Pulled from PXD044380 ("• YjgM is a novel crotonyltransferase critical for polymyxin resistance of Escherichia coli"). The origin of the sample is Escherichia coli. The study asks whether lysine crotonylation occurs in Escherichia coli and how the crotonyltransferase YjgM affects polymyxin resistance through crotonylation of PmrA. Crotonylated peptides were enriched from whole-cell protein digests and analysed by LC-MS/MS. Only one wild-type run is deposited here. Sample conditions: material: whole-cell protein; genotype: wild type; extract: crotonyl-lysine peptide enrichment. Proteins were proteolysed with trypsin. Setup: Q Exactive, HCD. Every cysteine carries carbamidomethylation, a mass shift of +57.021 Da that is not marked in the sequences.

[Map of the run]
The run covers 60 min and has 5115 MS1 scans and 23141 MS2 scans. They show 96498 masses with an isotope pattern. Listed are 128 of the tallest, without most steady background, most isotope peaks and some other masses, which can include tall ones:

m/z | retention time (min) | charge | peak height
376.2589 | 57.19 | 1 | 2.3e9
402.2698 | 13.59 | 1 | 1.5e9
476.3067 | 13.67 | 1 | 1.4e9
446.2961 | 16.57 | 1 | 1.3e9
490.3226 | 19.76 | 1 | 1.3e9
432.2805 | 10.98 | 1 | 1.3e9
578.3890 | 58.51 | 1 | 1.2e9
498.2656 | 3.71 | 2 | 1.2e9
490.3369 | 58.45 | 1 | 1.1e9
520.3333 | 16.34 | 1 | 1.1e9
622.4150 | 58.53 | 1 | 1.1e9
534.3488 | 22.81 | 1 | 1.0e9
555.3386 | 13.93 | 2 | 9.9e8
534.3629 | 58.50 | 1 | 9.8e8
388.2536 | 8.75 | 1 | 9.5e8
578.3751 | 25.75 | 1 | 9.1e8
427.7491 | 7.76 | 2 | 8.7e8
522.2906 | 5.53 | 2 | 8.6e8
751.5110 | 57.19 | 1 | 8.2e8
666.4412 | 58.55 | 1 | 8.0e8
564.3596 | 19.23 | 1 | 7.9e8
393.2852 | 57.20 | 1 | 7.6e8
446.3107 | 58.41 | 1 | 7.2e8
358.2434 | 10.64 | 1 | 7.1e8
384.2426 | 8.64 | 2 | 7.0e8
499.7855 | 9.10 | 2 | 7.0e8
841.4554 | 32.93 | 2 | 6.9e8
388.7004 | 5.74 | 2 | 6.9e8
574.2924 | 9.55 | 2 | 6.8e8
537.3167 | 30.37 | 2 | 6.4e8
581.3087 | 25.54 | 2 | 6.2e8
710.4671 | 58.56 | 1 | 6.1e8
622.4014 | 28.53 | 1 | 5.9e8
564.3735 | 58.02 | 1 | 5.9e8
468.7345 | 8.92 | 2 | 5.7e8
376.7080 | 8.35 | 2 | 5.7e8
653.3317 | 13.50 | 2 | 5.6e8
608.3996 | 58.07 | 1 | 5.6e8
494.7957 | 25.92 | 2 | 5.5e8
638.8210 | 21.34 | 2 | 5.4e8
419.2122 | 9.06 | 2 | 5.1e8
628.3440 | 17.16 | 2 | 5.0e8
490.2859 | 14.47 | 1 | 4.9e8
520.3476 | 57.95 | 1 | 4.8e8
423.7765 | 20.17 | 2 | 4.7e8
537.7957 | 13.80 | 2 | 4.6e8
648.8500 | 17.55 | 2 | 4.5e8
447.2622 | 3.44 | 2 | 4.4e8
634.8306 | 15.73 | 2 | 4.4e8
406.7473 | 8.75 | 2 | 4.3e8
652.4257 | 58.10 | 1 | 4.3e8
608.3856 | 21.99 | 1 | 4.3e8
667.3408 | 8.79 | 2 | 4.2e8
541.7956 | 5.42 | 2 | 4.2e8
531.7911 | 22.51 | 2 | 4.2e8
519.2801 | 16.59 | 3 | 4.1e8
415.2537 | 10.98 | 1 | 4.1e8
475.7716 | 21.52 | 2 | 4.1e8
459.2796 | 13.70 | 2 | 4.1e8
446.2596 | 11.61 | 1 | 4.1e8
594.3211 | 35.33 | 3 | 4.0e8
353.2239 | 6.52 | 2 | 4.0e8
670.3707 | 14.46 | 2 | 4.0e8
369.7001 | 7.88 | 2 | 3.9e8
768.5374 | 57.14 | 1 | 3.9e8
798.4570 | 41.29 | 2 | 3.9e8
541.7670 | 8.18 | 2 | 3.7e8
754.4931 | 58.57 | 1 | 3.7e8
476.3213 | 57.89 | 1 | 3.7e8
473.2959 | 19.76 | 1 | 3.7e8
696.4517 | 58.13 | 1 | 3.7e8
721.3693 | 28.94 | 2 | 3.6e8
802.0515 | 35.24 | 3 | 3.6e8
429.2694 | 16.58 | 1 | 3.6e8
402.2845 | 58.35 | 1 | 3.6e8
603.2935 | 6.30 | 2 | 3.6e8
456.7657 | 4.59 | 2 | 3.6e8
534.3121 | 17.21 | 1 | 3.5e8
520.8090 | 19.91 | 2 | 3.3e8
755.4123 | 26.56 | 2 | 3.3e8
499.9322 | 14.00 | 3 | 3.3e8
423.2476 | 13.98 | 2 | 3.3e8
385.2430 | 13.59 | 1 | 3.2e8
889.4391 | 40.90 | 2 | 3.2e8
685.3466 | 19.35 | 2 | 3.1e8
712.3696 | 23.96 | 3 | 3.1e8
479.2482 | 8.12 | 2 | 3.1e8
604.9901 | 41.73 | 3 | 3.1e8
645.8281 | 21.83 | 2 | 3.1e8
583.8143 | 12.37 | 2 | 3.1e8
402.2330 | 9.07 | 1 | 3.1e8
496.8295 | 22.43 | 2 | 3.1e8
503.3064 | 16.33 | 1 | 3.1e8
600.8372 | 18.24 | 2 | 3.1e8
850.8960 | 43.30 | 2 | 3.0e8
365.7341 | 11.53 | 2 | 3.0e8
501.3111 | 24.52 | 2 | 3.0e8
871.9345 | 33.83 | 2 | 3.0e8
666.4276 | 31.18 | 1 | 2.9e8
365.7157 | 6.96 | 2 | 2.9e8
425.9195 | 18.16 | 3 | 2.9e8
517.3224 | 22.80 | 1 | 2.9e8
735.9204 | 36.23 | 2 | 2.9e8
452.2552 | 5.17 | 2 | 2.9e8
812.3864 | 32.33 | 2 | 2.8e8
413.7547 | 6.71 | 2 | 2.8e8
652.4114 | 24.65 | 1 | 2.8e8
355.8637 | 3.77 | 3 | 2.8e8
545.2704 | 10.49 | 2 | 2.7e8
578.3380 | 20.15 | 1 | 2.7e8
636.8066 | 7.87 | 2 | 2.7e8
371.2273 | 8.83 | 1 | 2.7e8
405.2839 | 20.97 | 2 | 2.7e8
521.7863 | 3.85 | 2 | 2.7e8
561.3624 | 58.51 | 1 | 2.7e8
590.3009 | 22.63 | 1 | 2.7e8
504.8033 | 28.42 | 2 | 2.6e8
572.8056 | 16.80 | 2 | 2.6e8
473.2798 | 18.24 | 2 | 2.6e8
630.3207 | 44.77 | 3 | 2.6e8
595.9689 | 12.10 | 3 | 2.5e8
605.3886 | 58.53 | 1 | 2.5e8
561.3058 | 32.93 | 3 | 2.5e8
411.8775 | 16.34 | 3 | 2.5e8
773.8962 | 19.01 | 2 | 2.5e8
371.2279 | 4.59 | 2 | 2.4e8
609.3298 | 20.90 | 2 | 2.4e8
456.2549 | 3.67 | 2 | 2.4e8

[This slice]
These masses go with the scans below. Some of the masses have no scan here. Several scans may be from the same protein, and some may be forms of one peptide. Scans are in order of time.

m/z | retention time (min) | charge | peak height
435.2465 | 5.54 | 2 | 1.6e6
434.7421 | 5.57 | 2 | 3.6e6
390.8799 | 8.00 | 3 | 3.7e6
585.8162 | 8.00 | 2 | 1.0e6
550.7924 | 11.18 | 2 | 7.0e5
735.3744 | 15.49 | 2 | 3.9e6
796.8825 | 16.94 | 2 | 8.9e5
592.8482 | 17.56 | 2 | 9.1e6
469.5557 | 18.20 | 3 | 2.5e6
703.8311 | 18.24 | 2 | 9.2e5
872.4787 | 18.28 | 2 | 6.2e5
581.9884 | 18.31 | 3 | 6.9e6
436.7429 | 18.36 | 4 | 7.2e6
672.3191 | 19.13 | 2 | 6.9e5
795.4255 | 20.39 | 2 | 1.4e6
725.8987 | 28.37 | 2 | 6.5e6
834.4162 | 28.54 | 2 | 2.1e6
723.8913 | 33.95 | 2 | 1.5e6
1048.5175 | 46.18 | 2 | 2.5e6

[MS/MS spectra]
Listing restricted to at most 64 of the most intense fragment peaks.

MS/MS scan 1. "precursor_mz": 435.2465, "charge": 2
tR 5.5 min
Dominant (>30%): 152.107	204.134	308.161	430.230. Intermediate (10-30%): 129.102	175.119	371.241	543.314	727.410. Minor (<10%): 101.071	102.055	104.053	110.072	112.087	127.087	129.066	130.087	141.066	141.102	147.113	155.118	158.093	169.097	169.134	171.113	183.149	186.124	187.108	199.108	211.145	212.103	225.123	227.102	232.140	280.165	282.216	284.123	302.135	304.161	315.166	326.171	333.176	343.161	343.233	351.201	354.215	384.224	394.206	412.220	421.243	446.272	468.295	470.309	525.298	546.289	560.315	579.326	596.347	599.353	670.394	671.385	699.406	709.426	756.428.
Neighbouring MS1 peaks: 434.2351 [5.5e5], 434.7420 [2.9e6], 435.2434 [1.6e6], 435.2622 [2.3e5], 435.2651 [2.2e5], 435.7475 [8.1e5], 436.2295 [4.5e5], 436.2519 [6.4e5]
Candidate sequences:
1) EK[+68.0262]IPEGK picked at isotope +1	very likely
Source protein: tRNA-cytidine(32) 2-sulfurtransferase (ttcA, Q8X8Q5)
Assignments: 102.055: a_1, 129.102: y_1-H2O, 130.087: y_1-NH3, 147.113: y_1, 186.124: y_2-H2O, 187.108: y_2-NH3, 204.134: y_2, 284.123: internal-PEG, 308.161: b_2-H2O, 315.166: y_3-H2O, 326.171: b_2, 333.176: y_3, 412.220: y_4-H2O, 421.243: b_3-H2O, 430.230: y_4, 525.298: y_5-H2O, 543.314: y_5

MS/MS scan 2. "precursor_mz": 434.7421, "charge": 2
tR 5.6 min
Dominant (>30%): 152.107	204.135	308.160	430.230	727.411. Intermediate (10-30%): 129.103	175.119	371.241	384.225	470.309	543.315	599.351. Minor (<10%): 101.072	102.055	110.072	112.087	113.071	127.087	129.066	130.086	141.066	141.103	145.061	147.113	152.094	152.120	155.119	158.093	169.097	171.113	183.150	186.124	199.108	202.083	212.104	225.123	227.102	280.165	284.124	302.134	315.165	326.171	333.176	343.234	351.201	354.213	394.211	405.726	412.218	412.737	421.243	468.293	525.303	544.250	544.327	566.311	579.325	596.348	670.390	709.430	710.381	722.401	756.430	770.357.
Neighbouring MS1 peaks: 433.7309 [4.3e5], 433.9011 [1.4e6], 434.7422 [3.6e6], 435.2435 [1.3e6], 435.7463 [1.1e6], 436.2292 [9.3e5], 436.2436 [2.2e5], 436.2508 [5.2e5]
Candidate sequences:
1) EK[+68.0262]IPEGK	very likely
Source protein: tRNA-cytidine(32) 2-sulfurtransferase (ttcA, Q8X8Q5)
Assignments: 102.055: a_1, 129.103: y_1-H2O, 130.086: y_1-NH3, 147.113: y_1, 186.124: y_2-H2O, 204.135: y_2, 284.124: internal-PEG, 308.160: b_2-H2O, 315.165: y_3-H2O, 326.171: b_2, 333.176: y_3, 412.218: y_4-H2O, 421.243: b_3-H2O, 430.230: y_4, 525.303: y_5-H2O, 543.315: y_5

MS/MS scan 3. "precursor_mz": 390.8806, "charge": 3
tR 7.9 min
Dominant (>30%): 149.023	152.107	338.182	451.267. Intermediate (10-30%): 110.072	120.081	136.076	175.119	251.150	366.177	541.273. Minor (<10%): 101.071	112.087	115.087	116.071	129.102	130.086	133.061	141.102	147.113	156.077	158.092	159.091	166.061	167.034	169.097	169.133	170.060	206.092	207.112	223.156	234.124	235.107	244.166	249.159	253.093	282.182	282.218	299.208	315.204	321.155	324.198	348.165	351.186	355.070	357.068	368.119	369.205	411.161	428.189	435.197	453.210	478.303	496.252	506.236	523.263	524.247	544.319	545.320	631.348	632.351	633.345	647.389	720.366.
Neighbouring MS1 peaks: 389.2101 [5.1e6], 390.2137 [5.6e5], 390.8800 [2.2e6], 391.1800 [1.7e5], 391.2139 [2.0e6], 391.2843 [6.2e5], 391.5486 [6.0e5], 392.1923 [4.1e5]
Candidate sequences:
1) LHDSAK[+68.0262]IYR	near certain
Source protein: Branched-chain-amino-acid aminotransferase (ilvE, P0AB82)
Assignments: 110.072: imm. H, 112.087: imm. R-NH3, 136.076: imm. Y, 158.092: y_1-NH3, 175.119: y_1, 223.156: a_2, 251.150: b_2, 253.093: internal-HD, 321.155: y_2-NH3, 324.198: y_4++, 338.182: y_2, 348.165: b_3-H2O, 366.177: b_3, 411.161: internal-HDSA, 435.197: b_4-H2O, 451.267: y_3, 453.210: b_4, 496.252: a_5, 506.236: b_5-H2O, 524.247: b_5, 647.389: y_4, 720.366: b_6

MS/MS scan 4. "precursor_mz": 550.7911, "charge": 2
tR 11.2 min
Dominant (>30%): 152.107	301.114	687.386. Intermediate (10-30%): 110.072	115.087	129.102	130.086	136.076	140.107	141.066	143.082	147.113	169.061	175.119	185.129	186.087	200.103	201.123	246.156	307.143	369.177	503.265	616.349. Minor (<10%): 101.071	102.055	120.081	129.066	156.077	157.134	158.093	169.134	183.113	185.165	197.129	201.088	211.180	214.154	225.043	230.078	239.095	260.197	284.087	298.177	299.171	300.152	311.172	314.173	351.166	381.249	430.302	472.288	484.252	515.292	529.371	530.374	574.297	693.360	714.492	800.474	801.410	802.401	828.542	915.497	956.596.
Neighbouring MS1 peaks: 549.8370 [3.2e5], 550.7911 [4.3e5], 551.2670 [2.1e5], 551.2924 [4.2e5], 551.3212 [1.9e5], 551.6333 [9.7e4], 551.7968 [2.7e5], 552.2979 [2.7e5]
Candidate sequences:
1) ANDIALK[+68.0262]CK	near certain
Source protein: Aspartate carbamoyltransferase regulatory chain (pyrI, P0A7F5)
Assignments: 129.102: y_1-H2O, 130.086: y_1-NH3, 147.113: y_1, 158.093: a_2, 169.061: b_2-NH3, 186.087: b_2, 284.087: b_3-NH3, 301.114: b_3, 307.143: y_2, 381.249: internal-ALK[+68.0262], 503.265: y_3, 616.349: y_4, 687.386: y_5, 800.474: y_6, 915.497: y_7

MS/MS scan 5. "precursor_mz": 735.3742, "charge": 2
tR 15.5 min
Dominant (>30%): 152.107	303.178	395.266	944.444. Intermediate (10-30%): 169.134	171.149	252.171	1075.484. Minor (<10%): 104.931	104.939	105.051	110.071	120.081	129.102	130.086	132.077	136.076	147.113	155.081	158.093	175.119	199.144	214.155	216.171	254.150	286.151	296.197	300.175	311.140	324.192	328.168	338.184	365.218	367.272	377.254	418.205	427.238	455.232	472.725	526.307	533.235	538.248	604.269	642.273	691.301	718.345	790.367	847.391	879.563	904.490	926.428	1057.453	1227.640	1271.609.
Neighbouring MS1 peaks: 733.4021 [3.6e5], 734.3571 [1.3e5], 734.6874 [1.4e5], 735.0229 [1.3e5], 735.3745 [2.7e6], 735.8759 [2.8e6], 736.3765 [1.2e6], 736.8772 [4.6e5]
Candidate sequences:
1) VVK[+68.0262]MPGVSADDQR	near certain
Source protein: Low-affinity inorganic phosphate transporter PitA (pitA, P0AFJ9)
Assignments: 155.081: internal-PG, 158.093: y_1-NH3, 171.149: a_2, 175.119: y_1, 199.144: b_2, 254.150: internal-PGV, 286.151: y_2-NH3, 296.197: internal-VK[+68.0262], 300.175: internal-K[+68.0262]M-CO, 303.178: y_2, 328.168: internal-K[+68.0262]M, 367.272: a_3, 377.254: b_3-H2O, 395.266: b_3, 418.205: y_3, 427.238: internal-VK[+68.0262]M, 472.725: y_9++, 526.307: b_4, 533.235: y_4, 538.248: y_10++, 604.269: y_5, 691.301: y_6, 790.367: y_7, 847.391: y_8, 926.428: y_9-H2O, 944.444: y_9, 1075.484: y_10, 1271.609: y_11

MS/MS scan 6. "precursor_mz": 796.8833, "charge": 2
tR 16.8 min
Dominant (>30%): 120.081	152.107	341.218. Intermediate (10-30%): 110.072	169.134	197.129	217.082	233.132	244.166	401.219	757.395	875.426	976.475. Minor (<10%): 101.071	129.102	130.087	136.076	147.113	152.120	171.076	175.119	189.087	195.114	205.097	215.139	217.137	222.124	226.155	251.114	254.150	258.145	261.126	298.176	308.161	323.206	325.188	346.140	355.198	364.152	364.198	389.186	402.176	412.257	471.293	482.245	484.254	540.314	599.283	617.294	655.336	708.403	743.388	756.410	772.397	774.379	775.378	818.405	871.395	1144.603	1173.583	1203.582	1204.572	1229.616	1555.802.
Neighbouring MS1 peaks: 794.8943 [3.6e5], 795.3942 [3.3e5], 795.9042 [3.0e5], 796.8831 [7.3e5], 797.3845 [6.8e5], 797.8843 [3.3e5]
Candidate sequences:
1) TDFGK[+68.0262]TGYDGAAPPK	near certain
Source protein: UPF0098 protein YbhB (ybhB, P12994)
Assignments: 120.081: imm. F, 129.102: y_1-H2O, 130.087: y_1-NH3, 136.076: imm. Y, 147.113: y_1, 189.087: a_2, 195.114: internal-PP, 205.097: internal-FG, 217.082: b_2, 226.155: y_2-H2O, 244.166: y_2, 254.150: internal-GK[+68.0262], 298.176: internal-K[+68.0262]T, 323.206: y_3-H2O, 341.218: y_3, 346.140: b_3-H2O, 355.198: internal-GK[+68.0262]T, 364.152: b_3, 401.219: internal-FGK[+68.0262], 412.257: y_4, 540.314: y_6, 599.283: b_5-H2O, 617.294: b_5, 655.336: y_7, 818.405: y_8, 875.426: y_9, 976.475: y_10, 1229.616: y_12

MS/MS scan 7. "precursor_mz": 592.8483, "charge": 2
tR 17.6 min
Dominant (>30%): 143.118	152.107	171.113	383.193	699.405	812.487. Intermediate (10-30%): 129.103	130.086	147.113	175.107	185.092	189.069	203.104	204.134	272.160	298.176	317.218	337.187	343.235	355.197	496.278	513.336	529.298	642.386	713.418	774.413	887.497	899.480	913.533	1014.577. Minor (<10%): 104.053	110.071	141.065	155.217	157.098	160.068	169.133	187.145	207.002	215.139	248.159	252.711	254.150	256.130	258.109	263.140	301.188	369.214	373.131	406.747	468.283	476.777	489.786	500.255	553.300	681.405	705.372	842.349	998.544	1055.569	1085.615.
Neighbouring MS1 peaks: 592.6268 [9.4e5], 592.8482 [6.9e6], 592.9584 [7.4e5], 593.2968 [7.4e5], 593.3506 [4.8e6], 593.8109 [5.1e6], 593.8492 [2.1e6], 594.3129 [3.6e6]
Candidate sequences:
1) VATTIGEK[+68.0262]IGK	near certain
Source protein: Low-affinity inorganic phosphate transporter PitA (pitA, P0AFJ9)
Assignments: 129.103: y_1-H2O, 130.086: y_1-NH3, 143.118: a_2, 147.113: y_1, 171.113: b_2, 175.107: internal-TT-CO, 185.092: internal-TT-H2O, 187.145: internal-TI-CO, 203.104: internal-TT, 204.134: y_2, 215.139: internal-TI, 254.150: b_3-H2O, 272.160: b_3, 317.218: y_3, 355.197: b_4-H2O, 383.193: internal-GEK[+68.0262], 406.747: y_7++, 468.283: b_5-H2O, 496.278: internal-IGEK[+68.0262], 513.336: y_4, 642.386: y_5, 681.405: y_6-H2O, 699.405: y_6, 812.487: y_7, 913.533: y_8, 1014.577: y_9, 1085.615: y_10

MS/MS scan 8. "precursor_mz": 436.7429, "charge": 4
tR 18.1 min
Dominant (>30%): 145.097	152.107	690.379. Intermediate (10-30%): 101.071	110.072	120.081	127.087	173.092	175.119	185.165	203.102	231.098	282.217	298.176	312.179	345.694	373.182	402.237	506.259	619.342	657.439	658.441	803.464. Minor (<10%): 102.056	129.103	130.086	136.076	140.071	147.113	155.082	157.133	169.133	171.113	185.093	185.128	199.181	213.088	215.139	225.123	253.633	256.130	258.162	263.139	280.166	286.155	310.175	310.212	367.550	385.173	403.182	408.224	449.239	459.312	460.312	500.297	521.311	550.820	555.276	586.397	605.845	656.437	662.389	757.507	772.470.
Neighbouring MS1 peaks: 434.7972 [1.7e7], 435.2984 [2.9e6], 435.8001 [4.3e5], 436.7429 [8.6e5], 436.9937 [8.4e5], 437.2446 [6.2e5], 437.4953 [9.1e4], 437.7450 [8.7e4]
Candidate sequences:
1) TATELGATK[+68.0262]IALGHHR	near certain
Source protein: tRNA-cytidine(32) 2-sulfurtransferase (ttcA, Q8X8Q5)
Assignments: 102.056: imm. E, 110.072: imm. H, 145.097: a_2, 155.082: b_2-H2O, 157.133: internal-IA-CO, 171.113: internal-LG, 173.092: b_2, 175.119: y_1, 185.128: internal-IA, 203.102: internal-TE-CO, 213.088: internal-TE-H2O, 225.123: y_3++, 231.098: internal-TE, 253.633: y_4++, 256.130: b_3-H2O, 280.166: internal-TK[+68.0262]-H2O, 282.217: internal-K[+68.0262]I-CO, 298.176: internal-TK[+68.0262], 310.175: y_5++, 310.212: internal-K[+68.0262]I, 312.179: y_2, 345.694: y_6++, 367.550: y_9+++, 385.173: b_4-H2O, 402.237: y_7++, 403.182: b_4, 449.239: y_3, 500.297: y_8++, 506.259: y_4, 550.820: y_9++, 555.276: b_6-H2O, 605.845: y_11-H2O++, 619.342: y_5, 662.389: y_12-H2O++, 690.379: y_6, 803.464: y_7

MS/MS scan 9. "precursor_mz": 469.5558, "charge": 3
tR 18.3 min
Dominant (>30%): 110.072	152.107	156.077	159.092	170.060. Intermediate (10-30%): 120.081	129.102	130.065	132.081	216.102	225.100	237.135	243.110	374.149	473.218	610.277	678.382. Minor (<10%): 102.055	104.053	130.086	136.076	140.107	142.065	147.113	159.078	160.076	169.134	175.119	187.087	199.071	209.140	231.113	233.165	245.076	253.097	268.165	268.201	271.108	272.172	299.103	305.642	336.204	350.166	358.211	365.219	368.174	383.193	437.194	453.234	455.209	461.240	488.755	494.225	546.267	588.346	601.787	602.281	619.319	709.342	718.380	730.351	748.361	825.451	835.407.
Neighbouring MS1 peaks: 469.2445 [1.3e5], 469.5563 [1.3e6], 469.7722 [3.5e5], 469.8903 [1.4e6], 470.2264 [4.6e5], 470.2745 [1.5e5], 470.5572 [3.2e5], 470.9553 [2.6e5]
Candidate sequences:
1) WEDAK[+68.0262]VHVMSH	very likely
Source protein: Branched-chain-amino-acid aminotransferase (ilvE, P0AB82)
Assignments: 102.055: imm. E, 104.053: imm. M, 110.072: imm. H, 156.077: y_1, 159.092: imm. W, 225.100: y_2-H2O, 243.110: y_2, 305.642: y_5++, 336.204: internal-VHV, 368.174: internal-HVM, 374.149: y_3, 383.193: internal-DAK[+68.0262], 453.234: y_7++, 455.209: y_4-H2O, 473.218: y_4, 488.755: y_8++, 546.267: y_9++, 601.787: y_10-H2O++, 602.281: y_10-NH3++, 610.277: y_5, 709.342: y_6

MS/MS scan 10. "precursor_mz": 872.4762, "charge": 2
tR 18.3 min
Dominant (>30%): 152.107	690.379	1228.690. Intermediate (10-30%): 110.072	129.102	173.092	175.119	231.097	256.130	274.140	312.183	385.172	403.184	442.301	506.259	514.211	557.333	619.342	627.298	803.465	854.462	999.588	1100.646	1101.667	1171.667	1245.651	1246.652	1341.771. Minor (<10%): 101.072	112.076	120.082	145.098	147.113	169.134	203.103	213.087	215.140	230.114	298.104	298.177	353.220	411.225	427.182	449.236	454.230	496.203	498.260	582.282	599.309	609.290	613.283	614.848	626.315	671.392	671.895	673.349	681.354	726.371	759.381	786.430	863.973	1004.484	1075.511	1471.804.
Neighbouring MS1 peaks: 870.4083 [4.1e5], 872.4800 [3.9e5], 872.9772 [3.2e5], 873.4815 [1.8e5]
The same neutral mass as scan 8, in a different charge state and at about the same time. Recurring here: that scan's b_2, b_4, y_1, y_3, y_4, y_5, y_6 and y_7.
Candidate sequences:
1) TATELGATK[+68.0262]IALGHHR	near certain
Source protein: tRNA-cytidine(32) 2-sulfurtransferase (ttcA, Q8X8Q5)
Assignments: 110.072: imm. H, 145.098: a_2, 173.092: b_2, 175.119: y_1, 203.103: internal-TE-CO, 213.087: internal-TE-H2O, 230.114: internal-GAT, 231.097: internal-TE, 256.130: b_3-H2O, 274.140: b_3, 298.177: internal-TK[+68.0262], 385.172: b_4-H2O, 403.184: b_4, 449.236: y_3, 498.260: b_5-H2O, 506.259: y_4, 614.848: y_11++, 619.342: y_5, 626.315: b_7-H2O, 671.392: y_12++, 671.895: y_12++ iso1, 673.349: y_6-NH3, 690.379: y_6, 786.430: y_14++, 803.465: y_7, 863.973: prec-NH3++, 999.588: y_8, 1100.646: y_9, 1171.667: y_10, 1228.690: y_11, 1341.771: y_12

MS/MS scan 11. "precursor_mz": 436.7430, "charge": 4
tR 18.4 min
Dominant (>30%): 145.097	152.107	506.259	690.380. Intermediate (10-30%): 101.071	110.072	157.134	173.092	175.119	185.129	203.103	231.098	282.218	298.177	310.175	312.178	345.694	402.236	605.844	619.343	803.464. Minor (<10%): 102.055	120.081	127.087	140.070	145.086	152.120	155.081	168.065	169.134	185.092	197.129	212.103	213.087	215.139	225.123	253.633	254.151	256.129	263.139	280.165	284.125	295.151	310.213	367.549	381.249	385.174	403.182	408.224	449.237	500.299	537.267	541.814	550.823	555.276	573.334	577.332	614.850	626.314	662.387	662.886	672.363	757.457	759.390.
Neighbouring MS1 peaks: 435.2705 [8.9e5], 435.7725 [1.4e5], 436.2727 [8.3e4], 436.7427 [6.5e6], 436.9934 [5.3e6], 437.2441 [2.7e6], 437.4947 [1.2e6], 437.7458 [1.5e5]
Same precursor as scan 8 and at about the same time. Recurring here: scan 8's y_5++, y_6, y_6++, y_7, y_7++, y_8++, y_9++ and y_9+++.
Candidate sequences:
1) TATELGATK[+68.0262]IALGHHR	near certain
Source protein: tRNA-cytidine(32) 2-sulfurtransferase (ttcA, Q8X8Q5)
Assignments: 102.055: imm. E, 110.072: imm. H, 145.097: a_2, 155.081: b_2-H2O, 157.134: internal-IA-CO, 173.092: b_2, 175.119: y_1, 185.129: internal-IA, 203.103: internal-TE-CO, 213.087: internal-TE-H2O, 225.123: y_3++, 231.098: internal-TE, 253.633: y_4++, 256.129: b_3-H2O, 280.165: internal-TK[+68.0262]-H2O, 282.218: internal-K[+68.0262]I-CO, 295.151: y_2-NH3, 298.177: internal-TK[+68.0262], 310.175: y_5++, 310.213: internal-K[+68.0262]I, 312.178: y_2, 345.694: y_6++, 367.549: y_9+++, 381.249: internal-K[+68.0262]IA, 385.174: b_4-H2O, 402.236: y_7++, 403.182: b_4, 449.237: y_3, 500.299: y_8++, 506.259: y_4, 541.814: y_9-H2O++, 550.823: y_9++, 555.276: b_6-H2O, 577.332: y_10-H2O++, 605.844: y_11-H2O++, 614.850: y_11++, 619.343: y_5, 626.314: b_7-H2O, 662.387: y_12-H2O++, 662.886: y_12-H2O++ iso1, 690.380: y_6, 803.464: y_7

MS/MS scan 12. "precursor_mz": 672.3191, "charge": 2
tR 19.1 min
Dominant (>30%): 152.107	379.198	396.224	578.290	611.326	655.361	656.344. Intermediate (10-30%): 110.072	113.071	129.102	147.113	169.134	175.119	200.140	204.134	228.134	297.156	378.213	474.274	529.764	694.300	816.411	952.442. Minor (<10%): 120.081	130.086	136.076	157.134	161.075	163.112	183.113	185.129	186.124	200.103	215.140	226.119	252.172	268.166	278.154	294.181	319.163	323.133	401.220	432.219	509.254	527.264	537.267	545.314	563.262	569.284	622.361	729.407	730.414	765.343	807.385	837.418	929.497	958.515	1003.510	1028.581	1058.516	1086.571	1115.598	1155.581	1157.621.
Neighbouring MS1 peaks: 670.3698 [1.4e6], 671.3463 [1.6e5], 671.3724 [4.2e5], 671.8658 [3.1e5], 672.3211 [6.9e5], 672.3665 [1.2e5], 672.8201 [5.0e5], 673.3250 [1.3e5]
Candidate sequences:
1) GMPPK[+68.0262]LMSDDGK	near certain
Source protein: tRNA-cytidine(32) 2-sulfurtransferase (ttcA, Q8X8Q5)
Assignments: 129.102: y_1-H2O, 130.086: y_1-NH3, 147.113: y_1, 161.075: a_2, 186.124: y_2-H2O, 204.134: y_2, 319.163: y_3, 529.764: y_9++, 569.284: y_10-H2O++, 578.290: y_10++, 765.343: y_7, 1058.516: y_9, 1155.581: y_10

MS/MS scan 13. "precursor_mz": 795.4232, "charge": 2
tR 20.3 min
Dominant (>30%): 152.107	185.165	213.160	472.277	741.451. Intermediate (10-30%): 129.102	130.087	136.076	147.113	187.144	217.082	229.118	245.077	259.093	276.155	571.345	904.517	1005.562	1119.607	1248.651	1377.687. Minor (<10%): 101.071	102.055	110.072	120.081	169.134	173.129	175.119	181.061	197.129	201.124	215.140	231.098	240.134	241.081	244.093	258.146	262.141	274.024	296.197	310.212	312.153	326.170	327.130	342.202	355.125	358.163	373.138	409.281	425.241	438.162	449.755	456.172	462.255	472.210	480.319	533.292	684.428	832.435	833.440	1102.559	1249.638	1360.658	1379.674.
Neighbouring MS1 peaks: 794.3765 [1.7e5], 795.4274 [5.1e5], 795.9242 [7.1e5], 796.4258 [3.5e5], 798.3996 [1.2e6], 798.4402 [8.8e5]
Candidate sequences:
1) IVEENTYGIVK[+68.0262]EK	near certain
Source protein: tRNA-cytidine(32) 2-sulfurtransferase (ttcA, Q8X8Q5)
Assignments: 102.055: imm. E, 129.102: y_1-H2O, 130.087: y_1-NH3, 136.076: imm. Y, 147.113: y_1, 185.165: a_2, 201.124: internal-VE-CO, 213.160: b_2, 229.118: internal-VE, 231.098: internal-EE-CO, 241.081: internal-EE-H2O, 244.093: internal-EN, 258.146: y_2-H2O, 259.093: internal-EE, 276.155: y_2, 296.197: internal-VK[+68.0262], 326.170: internal-K[+68.0262]E, 342.202: b_3, 355.125: internal-EEN-H2O, 358.163: internal-VEE, 373.138: internal-EEN, 409.281: internal-IVK[+68.0262], 425.241: internal-VK[+68.0262]E, 472.277: y_3, 571.345: y_4, 684.428: y_5, 741.451: y_6, 904.517: y_7, 1005.562: y_8, 1119.607: y_9, 1248.651: y_10, 1360.658: y_11-NH3, 1377.687: y_11

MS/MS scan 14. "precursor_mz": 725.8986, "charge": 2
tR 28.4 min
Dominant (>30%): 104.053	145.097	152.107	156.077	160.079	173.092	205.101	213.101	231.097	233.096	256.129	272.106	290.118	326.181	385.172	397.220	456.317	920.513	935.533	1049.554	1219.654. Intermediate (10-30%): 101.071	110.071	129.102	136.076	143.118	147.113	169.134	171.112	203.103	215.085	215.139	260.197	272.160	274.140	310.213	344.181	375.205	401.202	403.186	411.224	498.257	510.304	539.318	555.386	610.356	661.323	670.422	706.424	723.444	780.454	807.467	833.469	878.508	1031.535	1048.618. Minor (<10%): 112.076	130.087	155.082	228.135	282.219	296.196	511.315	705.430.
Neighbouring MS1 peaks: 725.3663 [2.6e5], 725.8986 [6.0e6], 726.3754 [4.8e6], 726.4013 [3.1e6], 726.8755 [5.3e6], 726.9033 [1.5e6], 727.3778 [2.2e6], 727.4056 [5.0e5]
Compared with scan 10, this peptide measures about 293.16 Da lighter. The peaks in common include scan 10's b_2, b_3 and b_4. Shifted by that mass: scan 10's y_3 to 156.077 (y_1 here), y_4 to 213.101 (y_2 here), y_5 to 326.181 (y_3 here), y_6 to 397.220 (y_4 here), y_7 to 510.304 (y_5 here).
Candidate sequences:
1) TATELGATK[+68.0262]IALGH	very likely
Source protein: tRNA-cytidine(32) 2-sulfurtransferase (ttcA, Q8X8Q5)
Assignments: 110.071: imm. H, 145.097: a_2, 155.082: b_2-H2O, 156.077: y_1, 173.092: b_2, 213.101: y_2, 256.129: b_3-H2O, 274.140: b_3, 326.181: y_3, 344.181: internal-TEL, 385.172: b_4-H2O, 397.220: y_4, 401.202: internal-TELG, 403.186: b_4, 498.257: b_5-H2O, 510.304: y_5, 706.424: y_6, 807.467: y_7, 878.508: y_8, 935.533: y_9, 1048.618: y_10

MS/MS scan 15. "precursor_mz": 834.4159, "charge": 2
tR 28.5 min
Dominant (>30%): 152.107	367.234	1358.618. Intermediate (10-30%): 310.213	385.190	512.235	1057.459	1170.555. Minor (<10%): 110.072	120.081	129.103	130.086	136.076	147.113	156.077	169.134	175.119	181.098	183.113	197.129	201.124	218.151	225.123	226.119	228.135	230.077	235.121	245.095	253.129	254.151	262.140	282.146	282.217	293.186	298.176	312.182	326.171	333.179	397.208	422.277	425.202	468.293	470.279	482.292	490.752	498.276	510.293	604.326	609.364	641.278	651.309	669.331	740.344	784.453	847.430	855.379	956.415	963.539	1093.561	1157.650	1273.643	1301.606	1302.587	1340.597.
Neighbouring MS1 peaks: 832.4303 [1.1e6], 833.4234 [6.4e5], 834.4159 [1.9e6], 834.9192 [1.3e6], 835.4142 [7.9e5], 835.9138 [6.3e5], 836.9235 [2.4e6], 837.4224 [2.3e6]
Candidate sequences:
1) LK[+68.0262]GMLTTDVESYDK	near certain
Source protein: Low-affinity inorganic phosphate transporter PitA (pitA, P0AFJ9)
Assignments: 129.103: y_1-H2O, 130.086: y_1-NH3, 136.076: imm. Y, 147.113: y_1, 254.151: internal-K[+68.0262]G, 262.140: y_2, 282.217: a_2, 293.186: b_2-NH3, 310.213: b_2, 367.234: b_3, 385.190: internal-K[+68.0262]GM, 425.202: y_3, 470.279: a_4, 498.276: b_4, 512.235: y_4, 641.278: y_5, 651.309: y_11++, 740.344: y_6, 855.379: y_7, 956.415: y_8, 1057.459: y_9, 1170.555: y_10, 1301.606: y_11, 1340.597: y_12-H2O, 1358.618: y_12

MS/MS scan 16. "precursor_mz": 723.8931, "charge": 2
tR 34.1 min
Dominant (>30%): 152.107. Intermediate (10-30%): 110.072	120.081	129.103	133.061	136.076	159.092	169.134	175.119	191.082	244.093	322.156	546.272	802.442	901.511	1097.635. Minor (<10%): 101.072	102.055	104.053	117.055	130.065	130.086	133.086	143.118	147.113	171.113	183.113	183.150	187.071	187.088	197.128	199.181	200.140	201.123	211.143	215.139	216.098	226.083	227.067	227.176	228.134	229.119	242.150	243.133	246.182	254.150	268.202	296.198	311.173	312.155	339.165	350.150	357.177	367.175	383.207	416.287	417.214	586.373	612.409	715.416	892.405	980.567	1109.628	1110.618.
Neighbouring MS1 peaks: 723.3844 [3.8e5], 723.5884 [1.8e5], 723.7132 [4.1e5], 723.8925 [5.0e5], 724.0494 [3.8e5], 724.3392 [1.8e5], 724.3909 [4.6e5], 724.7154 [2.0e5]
Candidate sequences: unassigned

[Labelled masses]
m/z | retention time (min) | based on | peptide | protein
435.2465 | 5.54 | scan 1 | EK[+68.0262]IPEGK picked at isotope +1 | ttcA
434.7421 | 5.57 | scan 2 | EK[+68.0262]IPEGK | ttcA
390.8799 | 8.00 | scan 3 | LHDSAK[+68.0262]IYR | ilvE
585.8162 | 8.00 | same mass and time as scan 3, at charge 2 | LHDSAK[+68.0262]IYR | ilvE
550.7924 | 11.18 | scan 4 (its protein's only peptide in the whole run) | ANDIALK[+68.0262]CK | pyrI (rests on one peptide)
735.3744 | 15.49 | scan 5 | VVK[+68.0262]MPGVSADDQR | pitA
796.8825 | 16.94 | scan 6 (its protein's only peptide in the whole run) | TDFGK[+68.0262]TGYDGAAPPK | ybhB (rests on one peptide)
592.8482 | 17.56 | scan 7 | VATTIGEK[+68.0262]IGK | pitA
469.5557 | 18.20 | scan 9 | WEDAK[+68.0262]VHVMSH | ilvE
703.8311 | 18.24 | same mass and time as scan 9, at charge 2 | WEDAK[+68.0262]VHVMSH | ilvE
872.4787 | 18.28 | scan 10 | TATELGATK[+68.0262]IALGHHR | ttcA
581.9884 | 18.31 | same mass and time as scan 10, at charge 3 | TATELGATK[+68.0262]IALGHHR | ttcA
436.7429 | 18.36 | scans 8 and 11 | TATELGATK[+68.0262]IALGHHR | ttcA
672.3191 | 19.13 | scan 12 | GMPPK[+68.0262]LMSDDGK | ttcA
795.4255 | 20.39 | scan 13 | IVEENTYGIVK[+68.0262]EK | ttcA
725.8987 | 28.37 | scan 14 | TATELGATK[+68.0262]IALGH | ttcA
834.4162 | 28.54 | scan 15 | LK[+68.0262]GMLTTDVESYDK | pitA
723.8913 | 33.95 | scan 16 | unknown | -
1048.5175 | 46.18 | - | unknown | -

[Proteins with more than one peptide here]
- Scans 1, 2, 8, 10, 11, 12, 13 and 14: 5 peptides of tRNA-cytidine(32) 2-sulfurtransferase (ttcA, Q8X8Q5). These scans cover residues 102-119, 136-151 and 170-181 of its 311 residues.
- Scans 3 and 9: 2 peptides of Branched-chain-amino-acid aminotransferase (ilvE, P0AB82). These scans cover residues 18-28 and 61-69 of its 309 residues.
- Scans 5, 7 and 15: 3 peptides of Low-affinity inorganic phosphate transporter PitA (pitA, P0AFJ9). These scans cover residues 318-331, 354-366 and 405-415 of its 499 residues.